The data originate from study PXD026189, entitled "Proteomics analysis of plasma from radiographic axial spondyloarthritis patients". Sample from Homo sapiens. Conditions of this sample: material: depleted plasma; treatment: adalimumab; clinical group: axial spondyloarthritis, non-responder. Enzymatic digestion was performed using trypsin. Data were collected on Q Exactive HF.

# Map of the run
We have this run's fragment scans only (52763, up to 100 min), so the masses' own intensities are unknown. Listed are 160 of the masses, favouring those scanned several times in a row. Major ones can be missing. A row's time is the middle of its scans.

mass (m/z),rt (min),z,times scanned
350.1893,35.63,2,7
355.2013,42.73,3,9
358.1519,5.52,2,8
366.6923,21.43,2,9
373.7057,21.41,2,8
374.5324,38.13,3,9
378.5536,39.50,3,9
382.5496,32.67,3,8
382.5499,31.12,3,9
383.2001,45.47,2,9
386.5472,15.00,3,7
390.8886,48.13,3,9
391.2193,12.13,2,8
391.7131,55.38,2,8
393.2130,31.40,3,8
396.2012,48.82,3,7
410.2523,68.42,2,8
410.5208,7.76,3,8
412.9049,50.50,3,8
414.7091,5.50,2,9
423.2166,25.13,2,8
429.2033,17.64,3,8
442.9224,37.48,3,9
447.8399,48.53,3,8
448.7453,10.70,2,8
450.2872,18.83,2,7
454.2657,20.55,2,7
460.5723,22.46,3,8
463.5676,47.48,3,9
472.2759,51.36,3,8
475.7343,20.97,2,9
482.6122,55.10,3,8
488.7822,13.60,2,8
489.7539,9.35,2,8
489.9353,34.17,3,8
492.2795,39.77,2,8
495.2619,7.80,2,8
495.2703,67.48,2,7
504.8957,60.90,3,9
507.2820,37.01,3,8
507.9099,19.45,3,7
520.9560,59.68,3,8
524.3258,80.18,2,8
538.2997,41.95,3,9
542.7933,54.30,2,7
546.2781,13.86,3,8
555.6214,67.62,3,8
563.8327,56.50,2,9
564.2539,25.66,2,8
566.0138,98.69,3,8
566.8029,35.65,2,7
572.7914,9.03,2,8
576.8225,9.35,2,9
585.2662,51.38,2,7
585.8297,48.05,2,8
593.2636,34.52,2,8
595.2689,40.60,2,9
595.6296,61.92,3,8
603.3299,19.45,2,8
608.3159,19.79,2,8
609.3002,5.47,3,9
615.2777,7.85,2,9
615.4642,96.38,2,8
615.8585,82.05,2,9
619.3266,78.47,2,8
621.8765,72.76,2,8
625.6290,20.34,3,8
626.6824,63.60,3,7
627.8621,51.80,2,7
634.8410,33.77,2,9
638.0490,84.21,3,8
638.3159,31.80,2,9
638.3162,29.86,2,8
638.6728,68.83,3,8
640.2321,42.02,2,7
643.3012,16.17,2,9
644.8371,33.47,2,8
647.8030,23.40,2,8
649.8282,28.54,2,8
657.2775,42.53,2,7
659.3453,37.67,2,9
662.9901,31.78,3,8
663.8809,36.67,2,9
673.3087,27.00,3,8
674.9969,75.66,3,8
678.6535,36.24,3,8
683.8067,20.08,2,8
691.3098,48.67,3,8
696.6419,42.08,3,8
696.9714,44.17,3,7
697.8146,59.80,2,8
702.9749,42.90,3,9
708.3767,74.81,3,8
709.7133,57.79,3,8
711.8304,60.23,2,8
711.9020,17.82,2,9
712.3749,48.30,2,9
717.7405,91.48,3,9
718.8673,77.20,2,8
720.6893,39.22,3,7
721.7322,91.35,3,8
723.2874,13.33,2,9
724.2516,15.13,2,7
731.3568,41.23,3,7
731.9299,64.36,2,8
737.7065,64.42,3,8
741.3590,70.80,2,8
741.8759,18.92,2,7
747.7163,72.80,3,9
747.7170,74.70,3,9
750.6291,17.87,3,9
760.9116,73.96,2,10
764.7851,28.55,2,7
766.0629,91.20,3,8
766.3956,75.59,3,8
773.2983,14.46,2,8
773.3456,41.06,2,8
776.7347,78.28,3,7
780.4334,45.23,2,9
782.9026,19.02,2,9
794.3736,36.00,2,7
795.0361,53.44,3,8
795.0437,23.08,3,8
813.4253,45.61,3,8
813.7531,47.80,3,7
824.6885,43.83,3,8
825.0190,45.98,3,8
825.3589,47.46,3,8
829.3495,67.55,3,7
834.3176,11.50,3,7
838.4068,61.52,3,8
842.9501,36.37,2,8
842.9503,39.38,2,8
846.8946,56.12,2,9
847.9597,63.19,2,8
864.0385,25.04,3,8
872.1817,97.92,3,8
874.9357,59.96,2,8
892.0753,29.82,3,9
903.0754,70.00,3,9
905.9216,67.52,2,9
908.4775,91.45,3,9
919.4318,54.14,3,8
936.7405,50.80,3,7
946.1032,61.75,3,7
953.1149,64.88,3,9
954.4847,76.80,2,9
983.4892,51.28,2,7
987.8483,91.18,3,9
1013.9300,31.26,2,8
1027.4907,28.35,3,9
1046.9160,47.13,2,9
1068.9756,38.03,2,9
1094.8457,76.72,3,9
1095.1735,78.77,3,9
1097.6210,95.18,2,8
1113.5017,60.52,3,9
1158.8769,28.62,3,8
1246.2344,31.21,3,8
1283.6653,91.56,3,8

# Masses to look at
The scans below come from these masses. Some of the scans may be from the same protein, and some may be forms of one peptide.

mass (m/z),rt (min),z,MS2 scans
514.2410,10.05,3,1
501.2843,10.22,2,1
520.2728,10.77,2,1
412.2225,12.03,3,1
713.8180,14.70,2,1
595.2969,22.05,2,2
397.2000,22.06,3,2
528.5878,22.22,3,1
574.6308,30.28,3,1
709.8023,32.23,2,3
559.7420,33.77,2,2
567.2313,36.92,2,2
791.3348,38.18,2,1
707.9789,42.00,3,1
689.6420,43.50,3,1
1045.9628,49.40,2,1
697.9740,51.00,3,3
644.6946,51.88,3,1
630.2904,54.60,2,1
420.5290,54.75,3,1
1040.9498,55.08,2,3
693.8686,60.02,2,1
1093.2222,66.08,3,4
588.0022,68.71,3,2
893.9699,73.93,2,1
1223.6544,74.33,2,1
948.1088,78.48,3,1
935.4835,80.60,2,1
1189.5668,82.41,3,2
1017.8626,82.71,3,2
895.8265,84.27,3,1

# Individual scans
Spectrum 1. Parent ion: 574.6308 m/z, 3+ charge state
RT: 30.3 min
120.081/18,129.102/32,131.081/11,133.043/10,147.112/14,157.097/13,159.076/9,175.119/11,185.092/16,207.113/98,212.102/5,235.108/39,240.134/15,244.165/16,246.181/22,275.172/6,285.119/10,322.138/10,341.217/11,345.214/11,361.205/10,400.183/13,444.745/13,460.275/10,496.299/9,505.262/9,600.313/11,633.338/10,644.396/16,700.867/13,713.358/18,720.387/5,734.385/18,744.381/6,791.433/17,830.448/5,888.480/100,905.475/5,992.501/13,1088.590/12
Fragment ions:
m/z 175.119: y1+
m/z 496.299: y4+
m/z 720.387: y6+
m/z 791.433: y7+
m/z 888.480: y8+
m/z 444.745: y8++
m/z 1088.590: y10+
m/z 700.867: y13++
m/z 744.381: y14++
m/z 235.108: b2+
m/z 322.138: b3+
m/z 600.313: y11-NH3++
m/z 207.113: a2+
m/z 131.081: AS-CO internal
m/z 157.097: SP-CO internal
m/z 159.076: AS internal
m/z 185.092: SP internal
m/z 400.183: SPSQ internal
m/z 120.081: F immonium
Candidate peptides:
* SFSPSQSLPASHAHLR	0.99
Protein: Alpha-2-macroglobulin (A2M, P01023)

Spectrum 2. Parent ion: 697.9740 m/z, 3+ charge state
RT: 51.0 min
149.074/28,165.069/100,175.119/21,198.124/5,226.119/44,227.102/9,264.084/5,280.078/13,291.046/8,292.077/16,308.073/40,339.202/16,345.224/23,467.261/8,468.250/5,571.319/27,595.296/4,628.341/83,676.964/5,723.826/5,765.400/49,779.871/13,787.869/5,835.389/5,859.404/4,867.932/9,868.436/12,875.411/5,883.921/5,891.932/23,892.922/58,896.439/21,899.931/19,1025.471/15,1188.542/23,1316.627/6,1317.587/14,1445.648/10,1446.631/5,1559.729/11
Fragment ions:
m/z 175.119: y1+
m/z 345.224: y3+
m/z 571.319: y5+
m/z 628.341: y6+
m/z 765.400: y7+
m/z 896.439: y8+
m/z 1188.542: y10+
m/z 1317.587: y11+
m/z 1445.648: y12+
m/z 779.871: y13++
m/z 308.073: b2+
m/z 835.389: y14-NH3++
m/z 280.078: a2+
m/z 198.124: PQ-CO internal
m/z 226.119: PQ internal
m/z 227.102: PE internal
m/z 339.202: PQL internal
m/z 467.261: PQLQ internal
Candidate peptides:
* M(ox)C(cam)PQLQQ(deam)YEMHGPEGLR with an M+1 precursor	0.45
* M(ox)C(cam)PQ(deam)LQQ(deam)YEMHGPEGLR	0.30
* M(ox)C(cam)PQLQ(deam)Q(deam)YEMHGPEGLR	0.10
* other	0.15
Protein: Alpha-2-macroglobulin (A2M, P01023)

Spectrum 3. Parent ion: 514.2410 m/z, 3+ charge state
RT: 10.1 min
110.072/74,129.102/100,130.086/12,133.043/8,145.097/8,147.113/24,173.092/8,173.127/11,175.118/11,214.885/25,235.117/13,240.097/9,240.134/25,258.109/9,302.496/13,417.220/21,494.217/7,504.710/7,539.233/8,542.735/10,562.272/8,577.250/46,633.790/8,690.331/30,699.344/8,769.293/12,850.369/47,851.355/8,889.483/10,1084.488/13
Fragment ions:
m/z 175.118: y1+
m/z 417.220: y4+
m/z 577.250: y5+
m/z 690.331: y6+
m/z 850.369: y7+
m/z 494.217: y8++
m/z 1084.488: y9+
m/z 542.735: y9++
m/z 240.134: b2-H2O+
m/z 235.117: PH internal
m/z 240.097: EQ-H2O internal
m/z 258.109: EQ internal
m/z 110.072: H immonium
m/z 133.043: C(cam) immonium
Candidate peptides:
* KEQAPHC(cam)IC(cam)ANGR	0.99
Protein: Alpha-2-macroglobulin (A2M, P01023)

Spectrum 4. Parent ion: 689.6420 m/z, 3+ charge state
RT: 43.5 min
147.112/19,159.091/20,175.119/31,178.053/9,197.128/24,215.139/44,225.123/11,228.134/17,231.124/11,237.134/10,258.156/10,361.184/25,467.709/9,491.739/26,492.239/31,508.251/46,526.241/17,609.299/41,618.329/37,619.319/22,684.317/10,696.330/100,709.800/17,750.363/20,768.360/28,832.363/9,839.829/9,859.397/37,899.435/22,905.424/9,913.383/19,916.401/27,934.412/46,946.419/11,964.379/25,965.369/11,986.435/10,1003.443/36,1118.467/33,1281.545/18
Fragment ions:
m/z 175.119: y1+
m/z 361.184: y3+
m/z 508.251: y4+
m/z 609.299: y5+
m/z 696.330: y6+
m/z 859.397: y7+
m/z 946.419: y8+
m/z 1003.443: y9+
m/z 1118.467: y10+
m/z 1281.545: y11+
m/z 709.800: y12++
m/z 986.435: y9-NH3+
m/z 225.123: b2-H2O+
m/z 768.360: b6-H2O+
m/z 215.139: a2+
Candidate peptides:
* Q(deam)LN(deam)YKHYDGSYSTFGER	0.30
* QLN(deam)YKHYDGSYSTFGER with an M+1 precursor	0.10
* other	0.60
Protein: Alpha-2-macroglobulin (A2M, P01023), if the peptide is right

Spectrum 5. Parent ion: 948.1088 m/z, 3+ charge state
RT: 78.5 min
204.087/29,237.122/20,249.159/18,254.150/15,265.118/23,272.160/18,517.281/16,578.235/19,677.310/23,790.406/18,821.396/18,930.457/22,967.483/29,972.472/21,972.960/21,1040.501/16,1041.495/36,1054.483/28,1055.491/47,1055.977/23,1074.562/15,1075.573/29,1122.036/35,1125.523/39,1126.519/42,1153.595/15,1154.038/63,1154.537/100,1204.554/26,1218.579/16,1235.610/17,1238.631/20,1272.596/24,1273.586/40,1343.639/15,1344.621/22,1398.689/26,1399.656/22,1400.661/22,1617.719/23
Fragment ions:
m/z 821.396: y7+
m/z 1055.491: y9+
m/z 1218.579: y10+
m/z 1055.977: y18++
m/z 1154.038: y20++
m/z 1204.554: y21++
m/z 272.160: b3+
m/z 1122.036: y20-CH4SO++
m/z 254.150: b3-H2O+
m/z 1154.537: y20++ isotope
Candidate peptides:
* GITYTPVSSTNEKDMYSFLEDM(ox)GLK	0.90
Protein: Alpha-2-macroglobulin (A2M, P01023)

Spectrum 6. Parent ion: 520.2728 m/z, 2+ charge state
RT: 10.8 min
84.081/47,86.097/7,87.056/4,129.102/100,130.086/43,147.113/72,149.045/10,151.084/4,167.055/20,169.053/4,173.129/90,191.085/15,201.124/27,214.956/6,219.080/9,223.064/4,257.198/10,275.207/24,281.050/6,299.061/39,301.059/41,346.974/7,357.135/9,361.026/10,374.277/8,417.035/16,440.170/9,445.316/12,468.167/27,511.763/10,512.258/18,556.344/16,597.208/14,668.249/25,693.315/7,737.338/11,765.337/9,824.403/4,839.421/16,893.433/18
Fragment ions:
m/z 147.113: y1+
m/z 275.207: y2+
m/z 374.277: y3+
m/z 445.316: y4+
m/z 839.421: y7+
m/z 201.124: b2+
m/z 765.337: b7+
m/z 893.433: b8+
m/z 129.102: y1-H2O+
m/z 130.086: y1-NH3+
m/z 257.198: y2-H2O+
m/z 556.344: y5-H2O+
m/z 173.129: a2+
m/z 737.338: a7+
m/z 511.763: p-NH3++
m/z 84.081: K-NH3 immonium
m/z 86.097: L/I immonium
m/z 87.056: N immonium
Candidate peptides:
* SLNEEAVKK with a sodium ion in place of a proton (+21.982 Da); the site is not settled	0.90
Protein: Alpha-2-macroglobulin (A2M, P01023)

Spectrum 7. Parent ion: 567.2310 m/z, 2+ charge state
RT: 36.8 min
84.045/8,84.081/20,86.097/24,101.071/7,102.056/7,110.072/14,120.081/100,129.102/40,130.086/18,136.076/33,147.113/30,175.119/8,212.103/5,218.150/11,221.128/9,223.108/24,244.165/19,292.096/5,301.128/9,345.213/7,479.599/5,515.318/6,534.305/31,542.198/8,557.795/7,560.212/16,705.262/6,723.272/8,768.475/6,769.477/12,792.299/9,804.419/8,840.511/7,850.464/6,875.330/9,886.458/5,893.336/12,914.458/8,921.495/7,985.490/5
Fragment ions:
m/z 223.108: y2+
m/z 301.128: b2+
m/z 560.212: b5+
m/z 723.272: b6+
m/z 542.198: b5-H2O+
m/z 705.262: b6-H2O+
m/z 792.299: b7-H2O+
m/z 893.336: b8-H2O+
m/z 110.072: H immonium
m/z 120.081: F immonium
m/z 136.076: Y immonium
Candidate peptides:
* HYDGSYSTFG	0.85
* other	0.15
Protein: Alpha-2-macroglobulin (A2M, P01023)

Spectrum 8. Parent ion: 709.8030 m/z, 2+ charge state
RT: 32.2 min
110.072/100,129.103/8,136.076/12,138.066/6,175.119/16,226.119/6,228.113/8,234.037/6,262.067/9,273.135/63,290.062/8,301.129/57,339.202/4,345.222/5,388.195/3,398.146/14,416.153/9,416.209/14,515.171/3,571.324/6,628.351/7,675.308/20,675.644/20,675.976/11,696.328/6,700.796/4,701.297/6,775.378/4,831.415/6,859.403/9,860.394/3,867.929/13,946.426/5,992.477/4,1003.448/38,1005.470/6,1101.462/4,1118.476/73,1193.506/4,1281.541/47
Fragment ions:
m/z 175.119: y1+
m/z 696.328: y6+
m/z 859.403: y7+
m/z 946.426: y8+
m/z 1003.448: y9+
m/z 1118.476: y10+
m/z 1281.541: y11+
m/z 301.129: b2+
m/z 416.153: b3+
m/z 398.146: b3-H2O+
m/z 273.135: a2+
m/z 700.796: p-H2O++
m/z 110.072: H immonium
m/z 136.076: Y immonium
m/z 701.297: p-H2O++ isotope
Candidate peptides:
* HYDGSYSTFGER	0.99
Protein: Alpha-2-macroglobulin (A2M, P01023)

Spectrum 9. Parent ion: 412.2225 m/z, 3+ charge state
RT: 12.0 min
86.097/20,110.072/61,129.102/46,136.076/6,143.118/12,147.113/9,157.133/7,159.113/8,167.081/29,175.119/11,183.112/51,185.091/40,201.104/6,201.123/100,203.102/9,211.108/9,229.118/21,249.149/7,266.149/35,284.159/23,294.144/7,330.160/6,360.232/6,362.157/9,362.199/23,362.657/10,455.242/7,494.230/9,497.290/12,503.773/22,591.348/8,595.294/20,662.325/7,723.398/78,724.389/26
Fragment ions:
m/z 147.113: y1+
m/z 360.232: y3+
m/z 497.290: y4+
m/z 249.149: y4++
m/z 723.398: y6+
m/z 362.199: y6++
m/z 455.242: y8++
m/z 503.773: y9++
m/z 229.118: b2+
m/z 129.102: y1-H2O+
m/z 211.108: b2-H2O+
m/z 201.123: a2+
m/z 167.081: PS-H2O internal
m/z 185.091: PS internal
m/z 266.149: VPS-H2O internal
m/z 284.159: VPS internal
m/z 110.072: H immonium
Candidate peptides:
* EVPSVPEHGRK	0.99
Protein: Alpha-2-macroglobulin (A2M, P01023)

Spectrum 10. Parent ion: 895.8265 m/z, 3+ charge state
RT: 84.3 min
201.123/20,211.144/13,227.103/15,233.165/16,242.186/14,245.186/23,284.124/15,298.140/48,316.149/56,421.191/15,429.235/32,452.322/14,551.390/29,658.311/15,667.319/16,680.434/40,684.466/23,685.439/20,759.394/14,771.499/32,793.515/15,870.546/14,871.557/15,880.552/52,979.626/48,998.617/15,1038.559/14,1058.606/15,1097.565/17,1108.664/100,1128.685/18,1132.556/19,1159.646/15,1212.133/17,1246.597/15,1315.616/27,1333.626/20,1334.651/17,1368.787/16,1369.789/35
Fragment ions:
m/z 245.186: y2+
m/z 316.149: b3+
m/z 429.235: b4+
m/z 880.552: b8+
m/z 979.626: b9+
m/z 1108.664: b10+
m/z 298.140: b3-H2O+
m/z 1038.559: b19-NH3++
m/z 1212.133: b22-H2O++
m/z 201.123: TV internal
m/z 211.144: PL internal
m/z 227.103: EP internal
m/z 242.186: IK internal
m/z 284.124: PEG internal
m/z 452.322: IKPL internal
Candidate peptides:
* DTVIKPLLVEPEGLEKETTFNSLL	0.90
Protein: Alpha-2-macroglobulin (A2M, P01023)

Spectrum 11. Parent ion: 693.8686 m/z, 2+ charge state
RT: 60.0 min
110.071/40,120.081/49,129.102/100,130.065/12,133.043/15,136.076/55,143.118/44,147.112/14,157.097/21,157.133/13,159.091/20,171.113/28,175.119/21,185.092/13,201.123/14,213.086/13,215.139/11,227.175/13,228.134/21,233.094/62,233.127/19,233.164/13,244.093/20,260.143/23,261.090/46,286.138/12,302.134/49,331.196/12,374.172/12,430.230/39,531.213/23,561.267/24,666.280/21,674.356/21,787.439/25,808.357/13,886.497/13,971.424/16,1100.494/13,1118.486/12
Fragment ions:
m/z 302.134: y3+
m/z 430.230: y4+
m/z 561.267: y5+
m/z 674.356: y6+
m/z 787.439: y7+
m/z 886.497: y8+
m/z 171.113: b2+
m/z 286.138: b3+
m/z 143.118: a2+
Candidate peptides:
* AVDQSVLLMKPDA	0.99
Protein: Alpha-2-macroglobulin (A2M, P01023)

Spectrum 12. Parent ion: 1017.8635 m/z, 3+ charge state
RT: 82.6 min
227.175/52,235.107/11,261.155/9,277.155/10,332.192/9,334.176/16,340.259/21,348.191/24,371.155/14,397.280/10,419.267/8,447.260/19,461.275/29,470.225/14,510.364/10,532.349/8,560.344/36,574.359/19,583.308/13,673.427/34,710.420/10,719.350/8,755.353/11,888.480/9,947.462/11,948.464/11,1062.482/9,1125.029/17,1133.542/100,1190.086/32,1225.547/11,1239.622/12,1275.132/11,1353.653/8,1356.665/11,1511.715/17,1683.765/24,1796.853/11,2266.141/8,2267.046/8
Fragment ions:
m/z 261.155: y2+
m/z 332.192: y3+
m/z 719.350: y6+
m/z 947.462: y8+
m/z 1062.482: y9+
m/z 1225.547: y10+
m/z 1353.653: y11+
m/z 1511.715: y13+
m/z 1683.765: y15+
m/z 1796.853: y16+
m/z 948.464: y17++
m/z 1133.542: y21++
m/z 1190.086: y22++
m/z 1239.622: y23++
m/z 1275.132: y24++
m/z 1356.665: y25++
m/z 227.175: b2+
m/z 340.259: b3+
m/z 574.359: b5+
m/z 673.427: b6+
m/z 1125.029: y21-NH3++
m/z 235.107: YA internal
m/z 277.155: IY internal
m/z 334.176: YAV internal
m/z 348.191: IYA internal
m/z 371.155: PTGD internal
m/z 447.260: IYAV internal
m/z 461.275: LIYA internal
m/z 470.225: PTGDV internal
m/z 583.308: PTGDVI internal
Candidate peptides:
* LLIYAVLPTGDVIGDSAKYDVENC(cam)LANK	0.99
Protein: Alpha-2-macroglobulin (A2M, P01023)

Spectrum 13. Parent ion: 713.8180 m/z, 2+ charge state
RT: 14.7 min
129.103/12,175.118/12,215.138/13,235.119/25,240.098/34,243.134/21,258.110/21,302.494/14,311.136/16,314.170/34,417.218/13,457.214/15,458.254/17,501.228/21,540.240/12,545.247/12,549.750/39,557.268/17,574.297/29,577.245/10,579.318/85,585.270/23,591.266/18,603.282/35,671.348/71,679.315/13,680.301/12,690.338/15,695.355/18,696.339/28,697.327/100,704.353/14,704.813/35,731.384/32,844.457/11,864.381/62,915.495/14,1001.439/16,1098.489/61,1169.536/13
Fragment ions:
m/z 175.118: y1+
m/z 417.218: y4+
m/z 591.266: y5+
m/z 704.353: y6+
m/z 864.381: y7+
m/z 1001.439: y8+
m/z 501.228: y8++
m/z 1098.489: y9+
m/z 549.750: y9++
m/z 1169.536: y10+
m/z 585.270: y10++
m/z 258.110: b2+
m/z 240.098: b2-H2O+
m/z 311.136: b3-H2O+
m/z 545.247: b5-H2O+
m/z 704.813: p-H2O++
Candidate peptides:
* EQAPHC(cam)IC(pam)ANGR	0.70
* other	0.30
Protein: Alpha-2-macroglobulin (A2M, P01023), if the peptide is right

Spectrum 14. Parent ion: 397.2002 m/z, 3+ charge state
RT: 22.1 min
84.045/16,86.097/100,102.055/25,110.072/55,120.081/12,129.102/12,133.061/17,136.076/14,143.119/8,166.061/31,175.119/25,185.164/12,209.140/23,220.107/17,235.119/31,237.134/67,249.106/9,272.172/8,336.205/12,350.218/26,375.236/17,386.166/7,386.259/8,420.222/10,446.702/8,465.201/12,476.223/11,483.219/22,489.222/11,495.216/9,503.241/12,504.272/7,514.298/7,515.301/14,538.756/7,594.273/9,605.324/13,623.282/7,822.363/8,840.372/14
Fragment ions:
m/z 249.106: y2+
m/z 386.166: y3+
m/z 483.219: y4+
m/z 840.372: y7+
m/z 489.222: y8++
m/z 538.756: y9++
m/z 350.218: b3+
m/z 822.363: y7-H2O+
m/z 185.164: a2+
m/z 336.205: VHV internal
m/z 495.216: HVEE internal
m/z 84.045: E-H2O immonium
m/z 86.097: L/I immonium
m/z 102.055: E immonium
m/z 110.072: H immonium
Candidate peptides:
* LVHVEEPHTE	0.99
Protein: Alpha-2-macroglobulin (A2M, P01023)

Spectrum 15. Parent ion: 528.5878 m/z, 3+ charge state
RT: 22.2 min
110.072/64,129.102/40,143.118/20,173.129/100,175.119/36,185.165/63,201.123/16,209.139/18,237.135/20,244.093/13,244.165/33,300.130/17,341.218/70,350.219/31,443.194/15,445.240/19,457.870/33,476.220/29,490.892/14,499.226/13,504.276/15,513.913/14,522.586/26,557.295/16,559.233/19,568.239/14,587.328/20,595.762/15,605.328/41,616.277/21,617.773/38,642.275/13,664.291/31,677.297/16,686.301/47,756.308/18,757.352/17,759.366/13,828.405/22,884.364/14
Fragment ions:
m/z 175.119: y1+
m/z 504.276: y4+
m/z 605.328: y5+
m/z 568.239: y9++
m/z 617.773: y10++
m/z 686.301: y11++
m/z 457.870: y11+++
m/z 490.892: y12+++
m/z 350.219: b3+
m/z 559.233: y9-H2O++
m/z 677.297: y11-H2O++
m/z 185.165: a2+
m/z 522.586: p-H2O+++
m/z 110.072: H immonium
Candidate peptides:
* LVHVEEPHTETVR with a calcium ion in place of two protons (+37.947 Da); the site is not settled	0.90
Protein: Alpha-2-macroglobulin (A2M, P01023)

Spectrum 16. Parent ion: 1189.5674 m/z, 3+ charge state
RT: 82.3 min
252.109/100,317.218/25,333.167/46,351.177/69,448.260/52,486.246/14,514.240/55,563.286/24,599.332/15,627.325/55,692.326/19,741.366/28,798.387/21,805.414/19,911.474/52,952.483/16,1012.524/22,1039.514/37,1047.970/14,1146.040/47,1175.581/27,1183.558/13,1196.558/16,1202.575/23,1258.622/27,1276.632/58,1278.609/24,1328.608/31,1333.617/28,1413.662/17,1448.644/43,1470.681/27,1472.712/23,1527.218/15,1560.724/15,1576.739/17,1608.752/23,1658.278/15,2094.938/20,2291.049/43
Fragment ions:
m/z 317.218: y3+
m/z 448.260: y4+
m/z 563.286: y5+
m/z 692.326: y6+
m/z 805.414: y7+
m/z 952.483: y8+
m/z 1039.514: y9+
m/z 1202.575: y10+
m/z 1333.617: y11+
m/z 1448.644: y12+
m/z 1576.739: y13+
m/z 2094.938: y18+
m/z 1047.970: y18++
m/z 2291.049: y20+
m/z 1146.040: y20++
m/z 1196.558: y21++
m/z 1328.608: y23++
m/z 1413.662: y25++
m/z 1470.681: y26++
m/z 1527.218: y27++
m/z 1608.752: y28++
m/z 1658.278: y29++
m/z 252.109: b2+
m/z 351.177: b3+
m/z 514.240: b4+
m/z 627.325: b5+
m/z 741.366: b6+
m/z 798.387: b7+
m/z 911.474: b8+
m/z 1012.524: b9+
m/z 1175.581: b10+
m/z 1276.632: b11+
m/z 333.167: b3-H2O+
m/z 1258.622: b11-H2O+
m/z 486.246: a4+
m/z 599.332: a5+
m/z 1183.558: p-H2O+++
Candidate peptides:
* HNVYINGITYTPVSSTNEKDMYSFLEDMGLK	0.99
Protein: Alpha-2-macroglobulin (A2M, P01023)

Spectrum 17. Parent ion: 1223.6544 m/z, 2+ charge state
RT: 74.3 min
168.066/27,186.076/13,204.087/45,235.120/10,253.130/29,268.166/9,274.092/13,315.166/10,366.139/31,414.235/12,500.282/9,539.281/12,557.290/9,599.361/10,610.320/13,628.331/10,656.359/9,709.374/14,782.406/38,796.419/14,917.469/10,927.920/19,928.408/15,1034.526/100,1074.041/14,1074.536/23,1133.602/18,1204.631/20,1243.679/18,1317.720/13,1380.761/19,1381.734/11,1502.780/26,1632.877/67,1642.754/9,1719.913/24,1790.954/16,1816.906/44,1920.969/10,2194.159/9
Fragment ions:
m/z 253.130: y2+
m/z 709.374: y6+
m/z 1034.526: y9+
m/z 1133.602: y10+
m/z 1204.631: y11+
m/z 1317.720: y12+
m/z 1632.877: y15+
m/z 1719.913: y16+
m/z 1790.954: y17+
m/z 414.235: b4+
m/z 656.359: b6+
m/z 2194.159: b21+
m/z 235.120: y2-H2O+
m/z 268.166: b3-H2O+
m/z 796.419: b8-H2O+
m/z 315.166: SVQ internal
Candidate peptides:
* VSVQLEASPAFLAVPVEKEQAPH	0.90
Protein: Alpha-2-macroglobulin (A2M, P01023)

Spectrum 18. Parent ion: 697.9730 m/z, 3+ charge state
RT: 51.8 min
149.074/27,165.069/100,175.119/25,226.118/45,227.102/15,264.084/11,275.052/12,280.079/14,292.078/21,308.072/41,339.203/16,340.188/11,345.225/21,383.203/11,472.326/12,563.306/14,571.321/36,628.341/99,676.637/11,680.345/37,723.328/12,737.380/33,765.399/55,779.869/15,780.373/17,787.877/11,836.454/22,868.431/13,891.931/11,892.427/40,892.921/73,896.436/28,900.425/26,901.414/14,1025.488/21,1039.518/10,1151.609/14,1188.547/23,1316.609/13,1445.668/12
Fragment ions:
m/z 175.119: y1+
m/z 345.225: y3+
m/z 571.321: y5+
m/z 628.341: y6+
m/z 765.399: y7+
m/z 383.203: y7++
m/z 896.436: y8+
m/z 1025.488: y9+
m/z 1188.547: y10+
m/z 1316.609: y11+
m/z 723.328: y12++
m/z 779.869: y13++
m/z 892.427: y15++
m/z 308.072: b2+
m/z 280.079: a2+
m/z 226.118: PQ internal
m/z 227.102: PE internal
m/z 339.203: PQL internal
m/z 780.373: y13++ isotope
m/z 892.921: y15++ isotope
Candidate peptides:
* M(ox)C(cam)PQLQ(deam)QYEMHGPEGLR with an M+1 precursor	0.85
* other	0.15
Protein: Alpha-2-macroglobulin (A2M, P01023)

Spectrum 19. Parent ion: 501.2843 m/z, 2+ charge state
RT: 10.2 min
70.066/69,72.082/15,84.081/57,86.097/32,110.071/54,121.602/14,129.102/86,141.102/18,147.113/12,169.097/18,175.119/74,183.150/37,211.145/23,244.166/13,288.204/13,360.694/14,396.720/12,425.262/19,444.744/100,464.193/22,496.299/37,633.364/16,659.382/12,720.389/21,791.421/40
Against scan 1, this peptide measures about 720.32 Da lighter. Recurring here: scan 1's y1+, y4+, y6+, y7+ and y8++.
Fragment ions:
m/z 175.119: y1+
m/z 288.204: y2+
m/z 425.262: y3+
m/z 496.299: y4+
m/z 633.364: y5+
m/z 720.389: y6+
m/z 360.694: y6++
m/z 791.421: y7+
m/z 444.744: y8++
m/z 211.145: b2+
m/z 183.150: a2+
m/z 141.102: PA-CO internal
m/z 169.097: PA internal
m/z 70.066: P immonium
m/z 86.097: L/I immonium
m/z 110.071: H immonium
Candidate peptides:
* LPASHAHLR	0.99
Protein: Alpha-2-macroglobulin (A2M, P01023)

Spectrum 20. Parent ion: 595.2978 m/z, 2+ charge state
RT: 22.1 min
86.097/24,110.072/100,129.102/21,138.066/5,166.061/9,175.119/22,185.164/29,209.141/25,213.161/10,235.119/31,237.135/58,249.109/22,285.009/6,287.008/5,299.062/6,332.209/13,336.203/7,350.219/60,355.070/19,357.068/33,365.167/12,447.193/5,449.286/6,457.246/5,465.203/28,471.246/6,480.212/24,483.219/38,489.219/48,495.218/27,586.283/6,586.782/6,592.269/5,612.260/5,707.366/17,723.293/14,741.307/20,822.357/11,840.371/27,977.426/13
The same neutral mass as scan 14, at another charge and at about the same time. Shared peaks include scan 14's b3+, y2+, y4+, y7+ and y8++.
Fragment ions:
m/z 249.109: y2+
m/z 483.219: y4+
m/z 612.260: y5+
m/z 741.307: y6+
m/z 840.371: y7+
m/z 977.426: y8+
m/z 489.219: y8++
m/z 213.161: b2+
m/z 350.219: b3+
m/z 449.286: b4+
m/z 707.366: b6+
m/z 471.246: b8++
m/z 465.203: y4-H2O+
m/z 723.293: y6-H2O+
m/z 822.357: y7-H2O+
m/z 480.212: y8-H2O++
m/z 332.209: b3-H2O+
m/z 185.164: a2+
m/z 586.283: p-H2O++
m/z 586.782: p-NH3++
m/z 209.141: VH-CO internal
m/z 235.119: PH internal
m/z 237.135: VH internal
m/z 336.203: VHV internal
m/z 495.218: HVEE internal
m/z 86.097: L/I immonium
m/z 110.072: H immonium
Candidate peptides:
* LVHVEEPHTE	0.99
Protein: Alpha-2-macroglobulin (A2M, P01023)

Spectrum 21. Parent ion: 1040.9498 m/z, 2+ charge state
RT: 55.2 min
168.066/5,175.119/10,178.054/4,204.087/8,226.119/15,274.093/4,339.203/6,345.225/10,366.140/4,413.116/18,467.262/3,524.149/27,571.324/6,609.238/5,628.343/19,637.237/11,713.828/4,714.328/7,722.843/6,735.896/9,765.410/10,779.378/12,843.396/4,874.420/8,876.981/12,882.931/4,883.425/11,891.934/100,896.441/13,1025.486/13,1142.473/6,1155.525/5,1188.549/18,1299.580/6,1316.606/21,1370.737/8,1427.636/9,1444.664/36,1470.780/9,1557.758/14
Fragment ions:
m/z 175.119: y1+
m/z 345.225: y3+
m/z 571.324: y5+
m/z 628.343: y6+
m/z 896.441: y8+
m/z 1025.486: y9+
m/z 1188.549: y10+
m/z 1316.606: y11+
m/z 1444.664: y12+
m/z 722.843: y12++
m/z 1557.758: y13+
m/z 779.378: y13++
m/z 891.934: y15++
m/z 524.149: b4+
m/z 637.237: b5+
m/z 1299.580: y11-NH3+
m/z 1427.636: y12-NH3+
m/z 713.828: y12-H2O++
m/z 714.328: y12-NH3++
m/z 882.931: y15-H2O++
m/z 883.425: y15-NH3++
m/z 609.238: a5+
m/z 226.119: PQ internal
m/z 339.203: PQL internal
m/z 467.262: PQLQ internal
Candidate peptides:
* M(ox)C(triox)PQLQQYEMHGPEGLR	0.90
Protein: Alpha-2-macroglobulin (A2M, P01023)

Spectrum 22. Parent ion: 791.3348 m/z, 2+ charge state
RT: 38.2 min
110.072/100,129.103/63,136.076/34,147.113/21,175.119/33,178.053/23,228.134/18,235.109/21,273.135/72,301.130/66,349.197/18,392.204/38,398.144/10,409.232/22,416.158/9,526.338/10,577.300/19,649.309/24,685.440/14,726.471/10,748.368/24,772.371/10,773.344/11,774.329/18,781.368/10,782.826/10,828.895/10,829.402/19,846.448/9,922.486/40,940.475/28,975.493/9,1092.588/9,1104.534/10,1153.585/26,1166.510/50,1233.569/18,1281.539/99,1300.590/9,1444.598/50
Compared with scan 8, the neutral mass is about 163.06 Da heavier. The peaks in common include scan 8's b2+ and b3+. Moved by the same mass: scan 8's y9+ to 1166.510 (y10+ here), y10+ to 1281.539 (y11+ here), y11+ to 1444.598 (y12+ here).
Fragment ions:
m/z 772.371: y6+
m/z 1166.510: y10+
m/z 1281.539: y11+
m/z 1444.598: y12+
m/z 301.130: b2+
m/z 416.158: b3+
m/z 398.144: b3-H2O+
m/z 273.135: a2+
m/z 782.826: p-NH3++
m/z 110.072: H immonium
m/z 136.076: Y immonium
Candidate peptides:
* HYDGSYSTFGERY	0.85
* other	0.15
Protein: Alpha-2-macroglobulin (A2M, P01023)

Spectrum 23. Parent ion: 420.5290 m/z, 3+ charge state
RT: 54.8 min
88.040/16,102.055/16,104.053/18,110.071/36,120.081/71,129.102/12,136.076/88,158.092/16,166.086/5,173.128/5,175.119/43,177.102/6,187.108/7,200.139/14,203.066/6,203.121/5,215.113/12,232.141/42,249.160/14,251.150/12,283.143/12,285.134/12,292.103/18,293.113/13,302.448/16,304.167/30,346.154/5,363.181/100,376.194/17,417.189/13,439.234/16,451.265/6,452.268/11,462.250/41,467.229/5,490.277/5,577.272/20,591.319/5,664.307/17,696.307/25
Fragment ions:
m/z 175.119: y1+
m/z 232.141: y2+
m/z 363.181: y3+
m/z 462.250: y4+
m/z 577.272: y5+
m/z 664.307: y6+
m/z 304.167: b3+
m/z 467.229: b4+
m/z 158.092: y1-NH3+
m/z 215.113: y2-NH3+
m/z 346.154: y3-NH3+
m/z 129.102: a2+
m/z 439.234: a4+
m/z 203.066: SD internal
m/z 293.113: YE internal
m/z 88.040: D immonium
m/z 102.055: E immonium
m/z 104.053: M immonium
m/z 120.081: F immonium
m/z 136.076: Y immonium
Candidate peptides:
* VGFYESDVMGR	0.99
Protein: Alpha-2-macroglobulin (A2M, P01023)

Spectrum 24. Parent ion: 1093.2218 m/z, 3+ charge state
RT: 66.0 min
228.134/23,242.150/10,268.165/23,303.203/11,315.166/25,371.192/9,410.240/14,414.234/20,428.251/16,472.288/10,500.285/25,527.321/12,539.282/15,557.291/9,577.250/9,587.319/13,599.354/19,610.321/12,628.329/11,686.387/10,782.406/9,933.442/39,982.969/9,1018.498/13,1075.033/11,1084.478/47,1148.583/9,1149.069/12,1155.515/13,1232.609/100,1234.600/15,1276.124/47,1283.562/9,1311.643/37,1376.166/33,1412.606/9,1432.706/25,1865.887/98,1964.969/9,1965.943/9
Relative to scan 17, the neutral mass is about 831.35 Da heavier. Recurring here: scan 17's b4+. Shifted by that mass: scan 17's y2+ to 1084.478 (y9+ here), y9+ to 1865.887 (y16+ here), y10+ to 1964.969 (y17+ here).
Fragment ions:
m/z 577.250: y5+
m/z 1084.478: y9+
m/z 1155.515: y10+
m/z 1283.562: y11+
m/z 1412.606: y12+
m/z 1865.887: y16+
m/z 933.442: y16++
m/z 1964.969: y17+
m/z 982.969: y17++
m/z 1018.498: y18++
m/z 1075.033: y19++
m/z 1148.583: y20++
m/z 1232.609: y22++
m/z 1276.124: y23++
m/z 1311.643: y24++
m/z 1376.166: y25++
m/z 1432.706: y26++
m/z 414.234: b4+
m/z 527.321: b5+
m/z 268.165: b3-H2O+
m/z 228.134: VQ internal
m/z 242.150: QL internal
m/z 315.166: SVQ internal
m/z 371.192: QLE internal
m/z 428.251: SVQL internal
m/z 500.285: PAFLA internal
m/z 599.354: PAFLAV internal
Candidate peptides:
* VSVQLEASPAFLAVPVEKEQAPHC(cam)IC(cam)ANGR	0.99
Protein: Alpha-2-macroglobulin (A2M, P01023)

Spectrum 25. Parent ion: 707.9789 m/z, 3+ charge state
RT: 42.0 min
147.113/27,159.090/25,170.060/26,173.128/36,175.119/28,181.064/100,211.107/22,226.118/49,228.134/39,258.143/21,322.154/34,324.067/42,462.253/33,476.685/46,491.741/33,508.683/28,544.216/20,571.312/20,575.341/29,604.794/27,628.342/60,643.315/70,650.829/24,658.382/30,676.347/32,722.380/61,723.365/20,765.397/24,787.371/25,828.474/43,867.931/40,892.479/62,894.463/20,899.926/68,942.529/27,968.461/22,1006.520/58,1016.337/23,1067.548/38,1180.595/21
Fragment ions:
m/z 175.119: y1+
m/z 571.312: y5+
m/z 628.342: y6+
m/z 765.397: y7+
m/z 787.371: y13++
m/z 899.926: y15++
m/z 324.067: b2+
m/z 867.931: y15-CH4SO++
Candidate peptides:
* M(diox)C(cam)PQLQQYEM(ox)HGPEGLR	0.40
* other	0.60
Protein: Alpha-2-macroglobulin (A2M, P01023), if the peptide is right

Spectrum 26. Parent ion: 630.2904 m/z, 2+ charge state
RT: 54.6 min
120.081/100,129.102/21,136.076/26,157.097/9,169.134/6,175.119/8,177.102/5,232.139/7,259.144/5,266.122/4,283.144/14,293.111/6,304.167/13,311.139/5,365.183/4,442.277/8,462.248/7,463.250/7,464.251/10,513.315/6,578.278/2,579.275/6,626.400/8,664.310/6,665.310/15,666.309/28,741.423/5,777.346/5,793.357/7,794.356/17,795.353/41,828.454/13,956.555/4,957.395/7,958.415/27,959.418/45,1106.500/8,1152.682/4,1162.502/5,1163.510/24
The same neutral mass as scan 23, at another charge and at about the same time. Shared peaks include that scan's b3+, y1+, y2+, y4+ and y6+.
Fragment ions:
m/z 175.119: y1+
m/z 232.139: y2+
m/z 462.248: y4+
m/z 664.310: y6+
m/z 793.357: y7+
m/z 157.097: b2+
m/z 304.167: b3+
m/z 129.102: a2+
m/z 120.081: F immonium
m/z 136.076: Y immonium
Candidate peptides:
* VGFYESDVMGR	0.99
Protein: Alpha-2-macroglobulin (A2M, P01023)

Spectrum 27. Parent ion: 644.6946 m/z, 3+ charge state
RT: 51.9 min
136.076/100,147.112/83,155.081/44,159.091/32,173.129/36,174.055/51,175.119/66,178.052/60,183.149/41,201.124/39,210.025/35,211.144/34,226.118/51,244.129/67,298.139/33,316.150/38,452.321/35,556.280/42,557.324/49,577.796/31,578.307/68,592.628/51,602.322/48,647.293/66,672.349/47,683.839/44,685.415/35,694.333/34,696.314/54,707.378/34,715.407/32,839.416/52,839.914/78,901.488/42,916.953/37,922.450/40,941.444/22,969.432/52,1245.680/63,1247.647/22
Fragment ions:
m/z 147.112: y1+
m/z 696.314: y6+
m/z 1247.647: y11+
m/z 244.129: b2+
m/z 557.324: b5+
m/z 685.415: b6+
m/z 226.118: b2-H2O+
Candidate peptides:
* KDTVIKPLLVEPEGLEK and an aluminium ion in place of three protons (+23.958 Da), position not fixed by the fragments	0.35
* other	0.65
Protein: Alpha-2-macroglobulin (A2M, P01023), if the peptide is right

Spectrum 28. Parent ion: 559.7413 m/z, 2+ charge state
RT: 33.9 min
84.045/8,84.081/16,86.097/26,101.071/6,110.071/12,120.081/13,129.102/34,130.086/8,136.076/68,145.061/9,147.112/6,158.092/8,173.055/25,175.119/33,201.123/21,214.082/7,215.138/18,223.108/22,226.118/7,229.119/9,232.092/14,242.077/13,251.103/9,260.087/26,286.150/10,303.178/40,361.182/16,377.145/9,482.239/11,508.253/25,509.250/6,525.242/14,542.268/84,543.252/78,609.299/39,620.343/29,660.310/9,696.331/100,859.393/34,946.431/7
Against scan 8, this peptide measures about 300.12 Da lighter. Recurring here: that scan's y1+, y6+, y7+ and y8+.
Fragment ions:
m/z 175.119: y1+
m/z 361.182: y3+
m/z 508.253: y4+
m/z 609.299: y5+
m/z 696.331: y6+
m/z 859.393: y7+
m/z 946.431: y8+
m/z 173.055: b2+
m/z 260.087: b3+
m/z 158.092: y1-NH3+
m/z 286.150: y2-H2O+
m/z 242.077: b3-H2O+
m/z 145.061: a2+
m/z 232.092: a3+
m/z 223.108: SY-CO internal
m/z 251.103: SY internal
m/z 84.045: E-H2O immonium
m/z 120.081: F immonium
m/z 136.076: Y immonium
Candidate peptides:
* DGSYSTFGER	0.99
Protein: Alpha-2-macroglobulin (A2M, P01023) (or a close relative)

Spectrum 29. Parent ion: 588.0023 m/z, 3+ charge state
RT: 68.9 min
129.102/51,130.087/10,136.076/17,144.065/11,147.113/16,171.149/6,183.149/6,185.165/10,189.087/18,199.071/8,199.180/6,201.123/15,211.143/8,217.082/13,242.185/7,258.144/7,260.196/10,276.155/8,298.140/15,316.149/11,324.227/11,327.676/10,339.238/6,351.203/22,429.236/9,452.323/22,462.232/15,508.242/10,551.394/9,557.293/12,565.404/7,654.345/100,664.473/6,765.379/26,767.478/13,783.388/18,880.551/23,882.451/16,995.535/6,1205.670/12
Relative to scan 10, this peptide measures about 923.47 Da lighter. The peaks in common include that scan's b3+, b4+ and b8+.
Fragment ions:
m/z 147.113: y1+
m/z 276.155: y2+
m/z 557.293: y5+
m/z 654.345: y6+
m/z 327.676: y6++
m/z 783.388: y7+
m/z 882.451: y8+
m/z 995.535: y9+
m/z 1205.670: y11+
m/z 217.082: b2+
m/z 316.149: b3+
m/z 429.236: b4+
m/z 880.551: b8+
m/z 129.102: y1-H2O+
m/z 130.087: y1-NH3+
m/z 258.144: y2-H2O+
m/z 765.379: y7-H2O+
m/z 199.071: b2-H2O+
m/z 298.140: b3-H2O+
m/z 189.087: a2+
m/z 183.149: PL-CO internal
m/z 201.123: TV internal
m/z 211.143: PL internal
m/z 242.185: IK internal
m/z 324.227: PLL internal
m/z 339.238: IKP internal
m/z 452.323: IKPL internal
m/z 508.242: PE(-h2o)GLE internal
Candidate peptides:
* DTVIKPLLVEPE(-h2o)GLEK	0.80
* DTVIKPLLVEPEGLE(-h2o)K	0.05
* other	0.15
Protein: Alpha-2-macroglobulin (A2M, P01023)

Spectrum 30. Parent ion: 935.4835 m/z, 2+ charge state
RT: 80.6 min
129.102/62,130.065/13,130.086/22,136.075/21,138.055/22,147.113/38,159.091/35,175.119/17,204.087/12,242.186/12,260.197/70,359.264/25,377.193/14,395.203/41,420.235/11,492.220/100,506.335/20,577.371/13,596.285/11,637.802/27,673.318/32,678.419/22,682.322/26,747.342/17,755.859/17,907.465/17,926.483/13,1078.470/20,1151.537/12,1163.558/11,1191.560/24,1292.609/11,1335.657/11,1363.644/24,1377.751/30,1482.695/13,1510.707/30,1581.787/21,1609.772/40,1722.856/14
Fragment ions:
m/z 147.113: y1+
m/z 260.197: y2+
m/z 359.264: y3+
m/z 506.335: y4+
m/z 577.371: y5+
m/z 678.419: y6+
m/z 1377.751: y12+
m/z 377.193: b3+
m/z 492.220: b4+
m/z 1078.470: b9+
m/z 1191.560: b10+
m/z 596.285: b10++
m/z 1292.609: b11+
m/z 1363.644: b12+
m/z 682.322: b12++
m/z 1510.707: b13+
m/z 755.859: b13++
m/z 1609.772: b14+
m/z 1722.856: b15+
m/z 129.102: y1-H2O+
m/z 130.086: y1-NH3+
m/z 242.186: y2-H2O+
m/z 637.802: b11-H2O++
m/z 673.318: b12-H2O++
m/z 747.342: b13-NH3++
m/z 1163.558: a10+
m/z 1581.787: a14+
m/z 136.075: Y immonium
m/z 159.091: W immonium
Candidate peptides:
* YGRN(deam)QGNTWLTAFVLK with an M+1 precursor	0.90
Protein: Alpha-2-macroglobulin (A2M, P01023) (or a close relative)

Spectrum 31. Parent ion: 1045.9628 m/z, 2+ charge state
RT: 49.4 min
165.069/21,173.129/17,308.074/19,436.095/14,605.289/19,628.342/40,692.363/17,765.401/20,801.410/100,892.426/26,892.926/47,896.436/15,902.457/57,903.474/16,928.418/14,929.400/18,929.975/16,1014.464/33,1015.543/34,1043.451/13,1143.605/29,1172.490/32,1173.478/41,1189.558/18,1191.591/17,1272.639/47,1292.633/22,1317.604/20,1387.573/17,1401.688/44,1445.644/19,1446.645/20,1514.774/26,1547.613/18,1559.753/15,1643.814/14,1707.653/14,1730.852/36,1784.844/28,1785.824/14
Fragment ions:
m/z 628.342: y6+
m/z 765.401: y7+
m/z 896.436: y8+
m/z 1445.644: y12+
m/z 892.426: y15++
m/z 308.074: b2+
m/z 892.926: y15++ isotope
m/z 1446.645: y12+ isotope
Candidate peptides:
* M(ox)C(cam)PQLQQ(deam)YEMHGPEGLR	0.75
* M(ox)C(cam)PQLQ(deam)QYEMHGPEGLR	0.10
* other	0.15
Protein: Alpha-2-macroglobulin (A2M, P01023)

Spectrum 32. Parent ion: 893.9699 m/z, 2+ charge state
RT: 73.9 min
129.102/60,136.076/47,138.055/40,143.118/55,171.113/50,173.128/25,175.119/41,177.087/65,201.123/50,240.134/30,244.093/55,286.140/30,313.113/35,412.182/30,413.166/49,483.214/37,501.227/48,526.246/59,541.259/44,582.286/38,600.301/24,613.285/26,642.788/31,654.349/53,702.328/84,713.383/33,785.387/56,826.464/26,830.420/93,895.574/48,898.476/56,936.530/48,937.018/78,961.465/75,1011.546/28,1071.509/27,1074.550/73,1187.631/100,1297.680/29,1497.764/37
Compared with scan 11, the neutral mass is about 400.20 Da heavier. The peaks in common include scan 11's b2+ and b3+. Shifted by that mass: that scan's y3+ to 702.328 (y7+ here), y4+ to 830.420 (y8+ here), y5+ to 961.465 (y9+ here), y6+ to 1074.550 (y10+ here), y7+ to 1187.631 (y11+ here).
Fragment ions:
m/z 177.087: y2+
m/z 702.328: y7+
m/z 830.420: y8+
m/z 961.465: y9+
m/z 1074.550: y10+
m/z 1187.631: y11+
m/z 171.113: b2+
m/z 286.140: b3+
m/z 501.227: b5+
m/z 600.301: b6+
m/z 713.383: b7+
m/z 826.464: b8+
m/z 1297.680: b12+
m/z 1497.764: b14+
m/z 483.214: b5-H2O+
m/z 582.286: b6-H2O+
m/z 143.118: a2+
m/z 173.128: LS-CO internal
m/z 201.123: LS internal
m/z 244.093: DQ internal
m/z 413.166: PDAE internal
m/z 526.246: PDAEL internal
m/z 613.285: PDAELS internal
Candidate peptides:
* AVDQSVLLMKPDAELSA	0.99
Protein: Alpha-2-macroglobulin (A2M, P01023)

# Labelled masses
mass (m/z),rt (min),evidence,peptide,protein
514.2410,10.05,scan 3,KEQAPHC(cam)IC(cam)ANGR,A2M
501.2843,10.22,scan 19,LPASHAHLR,A2M
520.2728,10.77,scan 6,"SLNEEAVKK, carrying a sodium ion in place of a proton (+21.982 Da) at an undetermined site",A2M
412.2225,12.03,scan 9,EVPSVPEHGRK,A2M
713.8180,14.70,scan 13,EQAPHC(cam)IC(pam)ANGR (uncertain),"A2M, if the peptide is right"
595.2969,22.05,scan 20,LVHVEEPHTE,A2M
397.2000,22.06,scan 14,LVHVEEPHTE,A2M
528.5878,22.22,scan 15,LVHVEEPHTETVR with a calcium ion in place of two protons (+37.947 Da); the site is not settled,A2M
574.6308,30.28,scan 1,SFSPSQSLPASHAHLR,A2M
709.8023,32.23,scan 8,HYDGSYSTFGER,A2M
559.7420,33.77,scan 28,DGSYSTFGER,A2M (or a close relative)
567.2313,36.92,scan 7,HYDGSYSTFG,A2M
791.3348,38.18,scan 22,HYDGSYSTFGERY,A2M
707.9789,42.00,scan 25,M(diox)C(cam)PQLQQYEM(ox)HGPEGLR (only a guess),"A2M, if the peptide is right"
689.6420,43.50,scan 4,Q(deam)LN(deam)YKHYDGSYSTFGER (only a guess),"A2M, if the peptide is right"
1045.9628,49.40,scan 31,M(ox)C(cam)PQLQQ(deam)YEMHGPEGLR (site uncertain),A2M
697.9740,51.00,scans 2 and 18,M(ox)C(cam)PQLQ(deam)QYEMHGPEGLR with an M+1 precursor,A2M
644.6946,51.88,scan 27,KDTVIKPLLVEPEGLEK with an aluminium ion in place of three protons (+23.958 Da) (unlocalised) (only a guess),"A2M, if the peptide is right"
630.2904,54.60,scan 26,VGFYESDVMGR,A2M
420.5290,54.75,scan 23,VGFYESDVMGR,A2M
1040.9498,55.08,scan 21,M(ox)C(triox)PQLQQYEMHGPEGLR,A2M
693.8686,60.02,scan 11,AVDQSVLLMKPDA,A2M
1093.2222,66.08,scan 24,VSVQLEASPAFLAVPVEKEQAPHC(cam)IC(cam)ANGR,A2M
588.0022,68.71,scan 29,DTVIKPLLVEPE(-h2o)GLEK (site uncertain),A2M
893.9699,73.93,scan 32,AVDQSVLLMKPDAELSA,A2M
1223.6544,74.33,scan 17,VSVQLEASPAFLAVPVEKEQAPH,A2M
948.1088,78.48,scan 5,GITYTPVSSTNEKDMYSFLEDM(ox)GLK,A2M
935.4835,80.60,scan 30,YGRN(deam)QGNTWLTAFVLK with an M+1 precursor,A2M (or a close relative)
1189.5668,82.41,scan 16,HNVYINGITYTPVSSTNEKDMYSFLEDMGLK,A2M
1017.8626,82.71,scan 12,LLIYAVLPTGDVIGDSAKYDVENC(cam)LANK,A2M
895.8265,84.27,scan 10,DTVIKPLLVEPEGLEKETTFNSLL,A2M

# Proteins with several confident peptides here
- Scans 1, 2, 3, 5, 6, 7, 8, 9, 10, 11, 12, 14, 15, 16, 17, 18, 19, 20, 21, 22, 23, 24, 26, 28, 29, 30, 31 and 32: 23 peptides of Alpha-2-macroglobulin (A2M, P01023). These scans cover residues 540-567, 571-586, 599-615, 646-676, 688-715, 720-732, 824-853, 886-920, 1020-1047 and 1169-1177 of its 1474 residues. 2 of the peptides could also come from a close relative. Scans 4, 13, 25 and 27 may belong here too.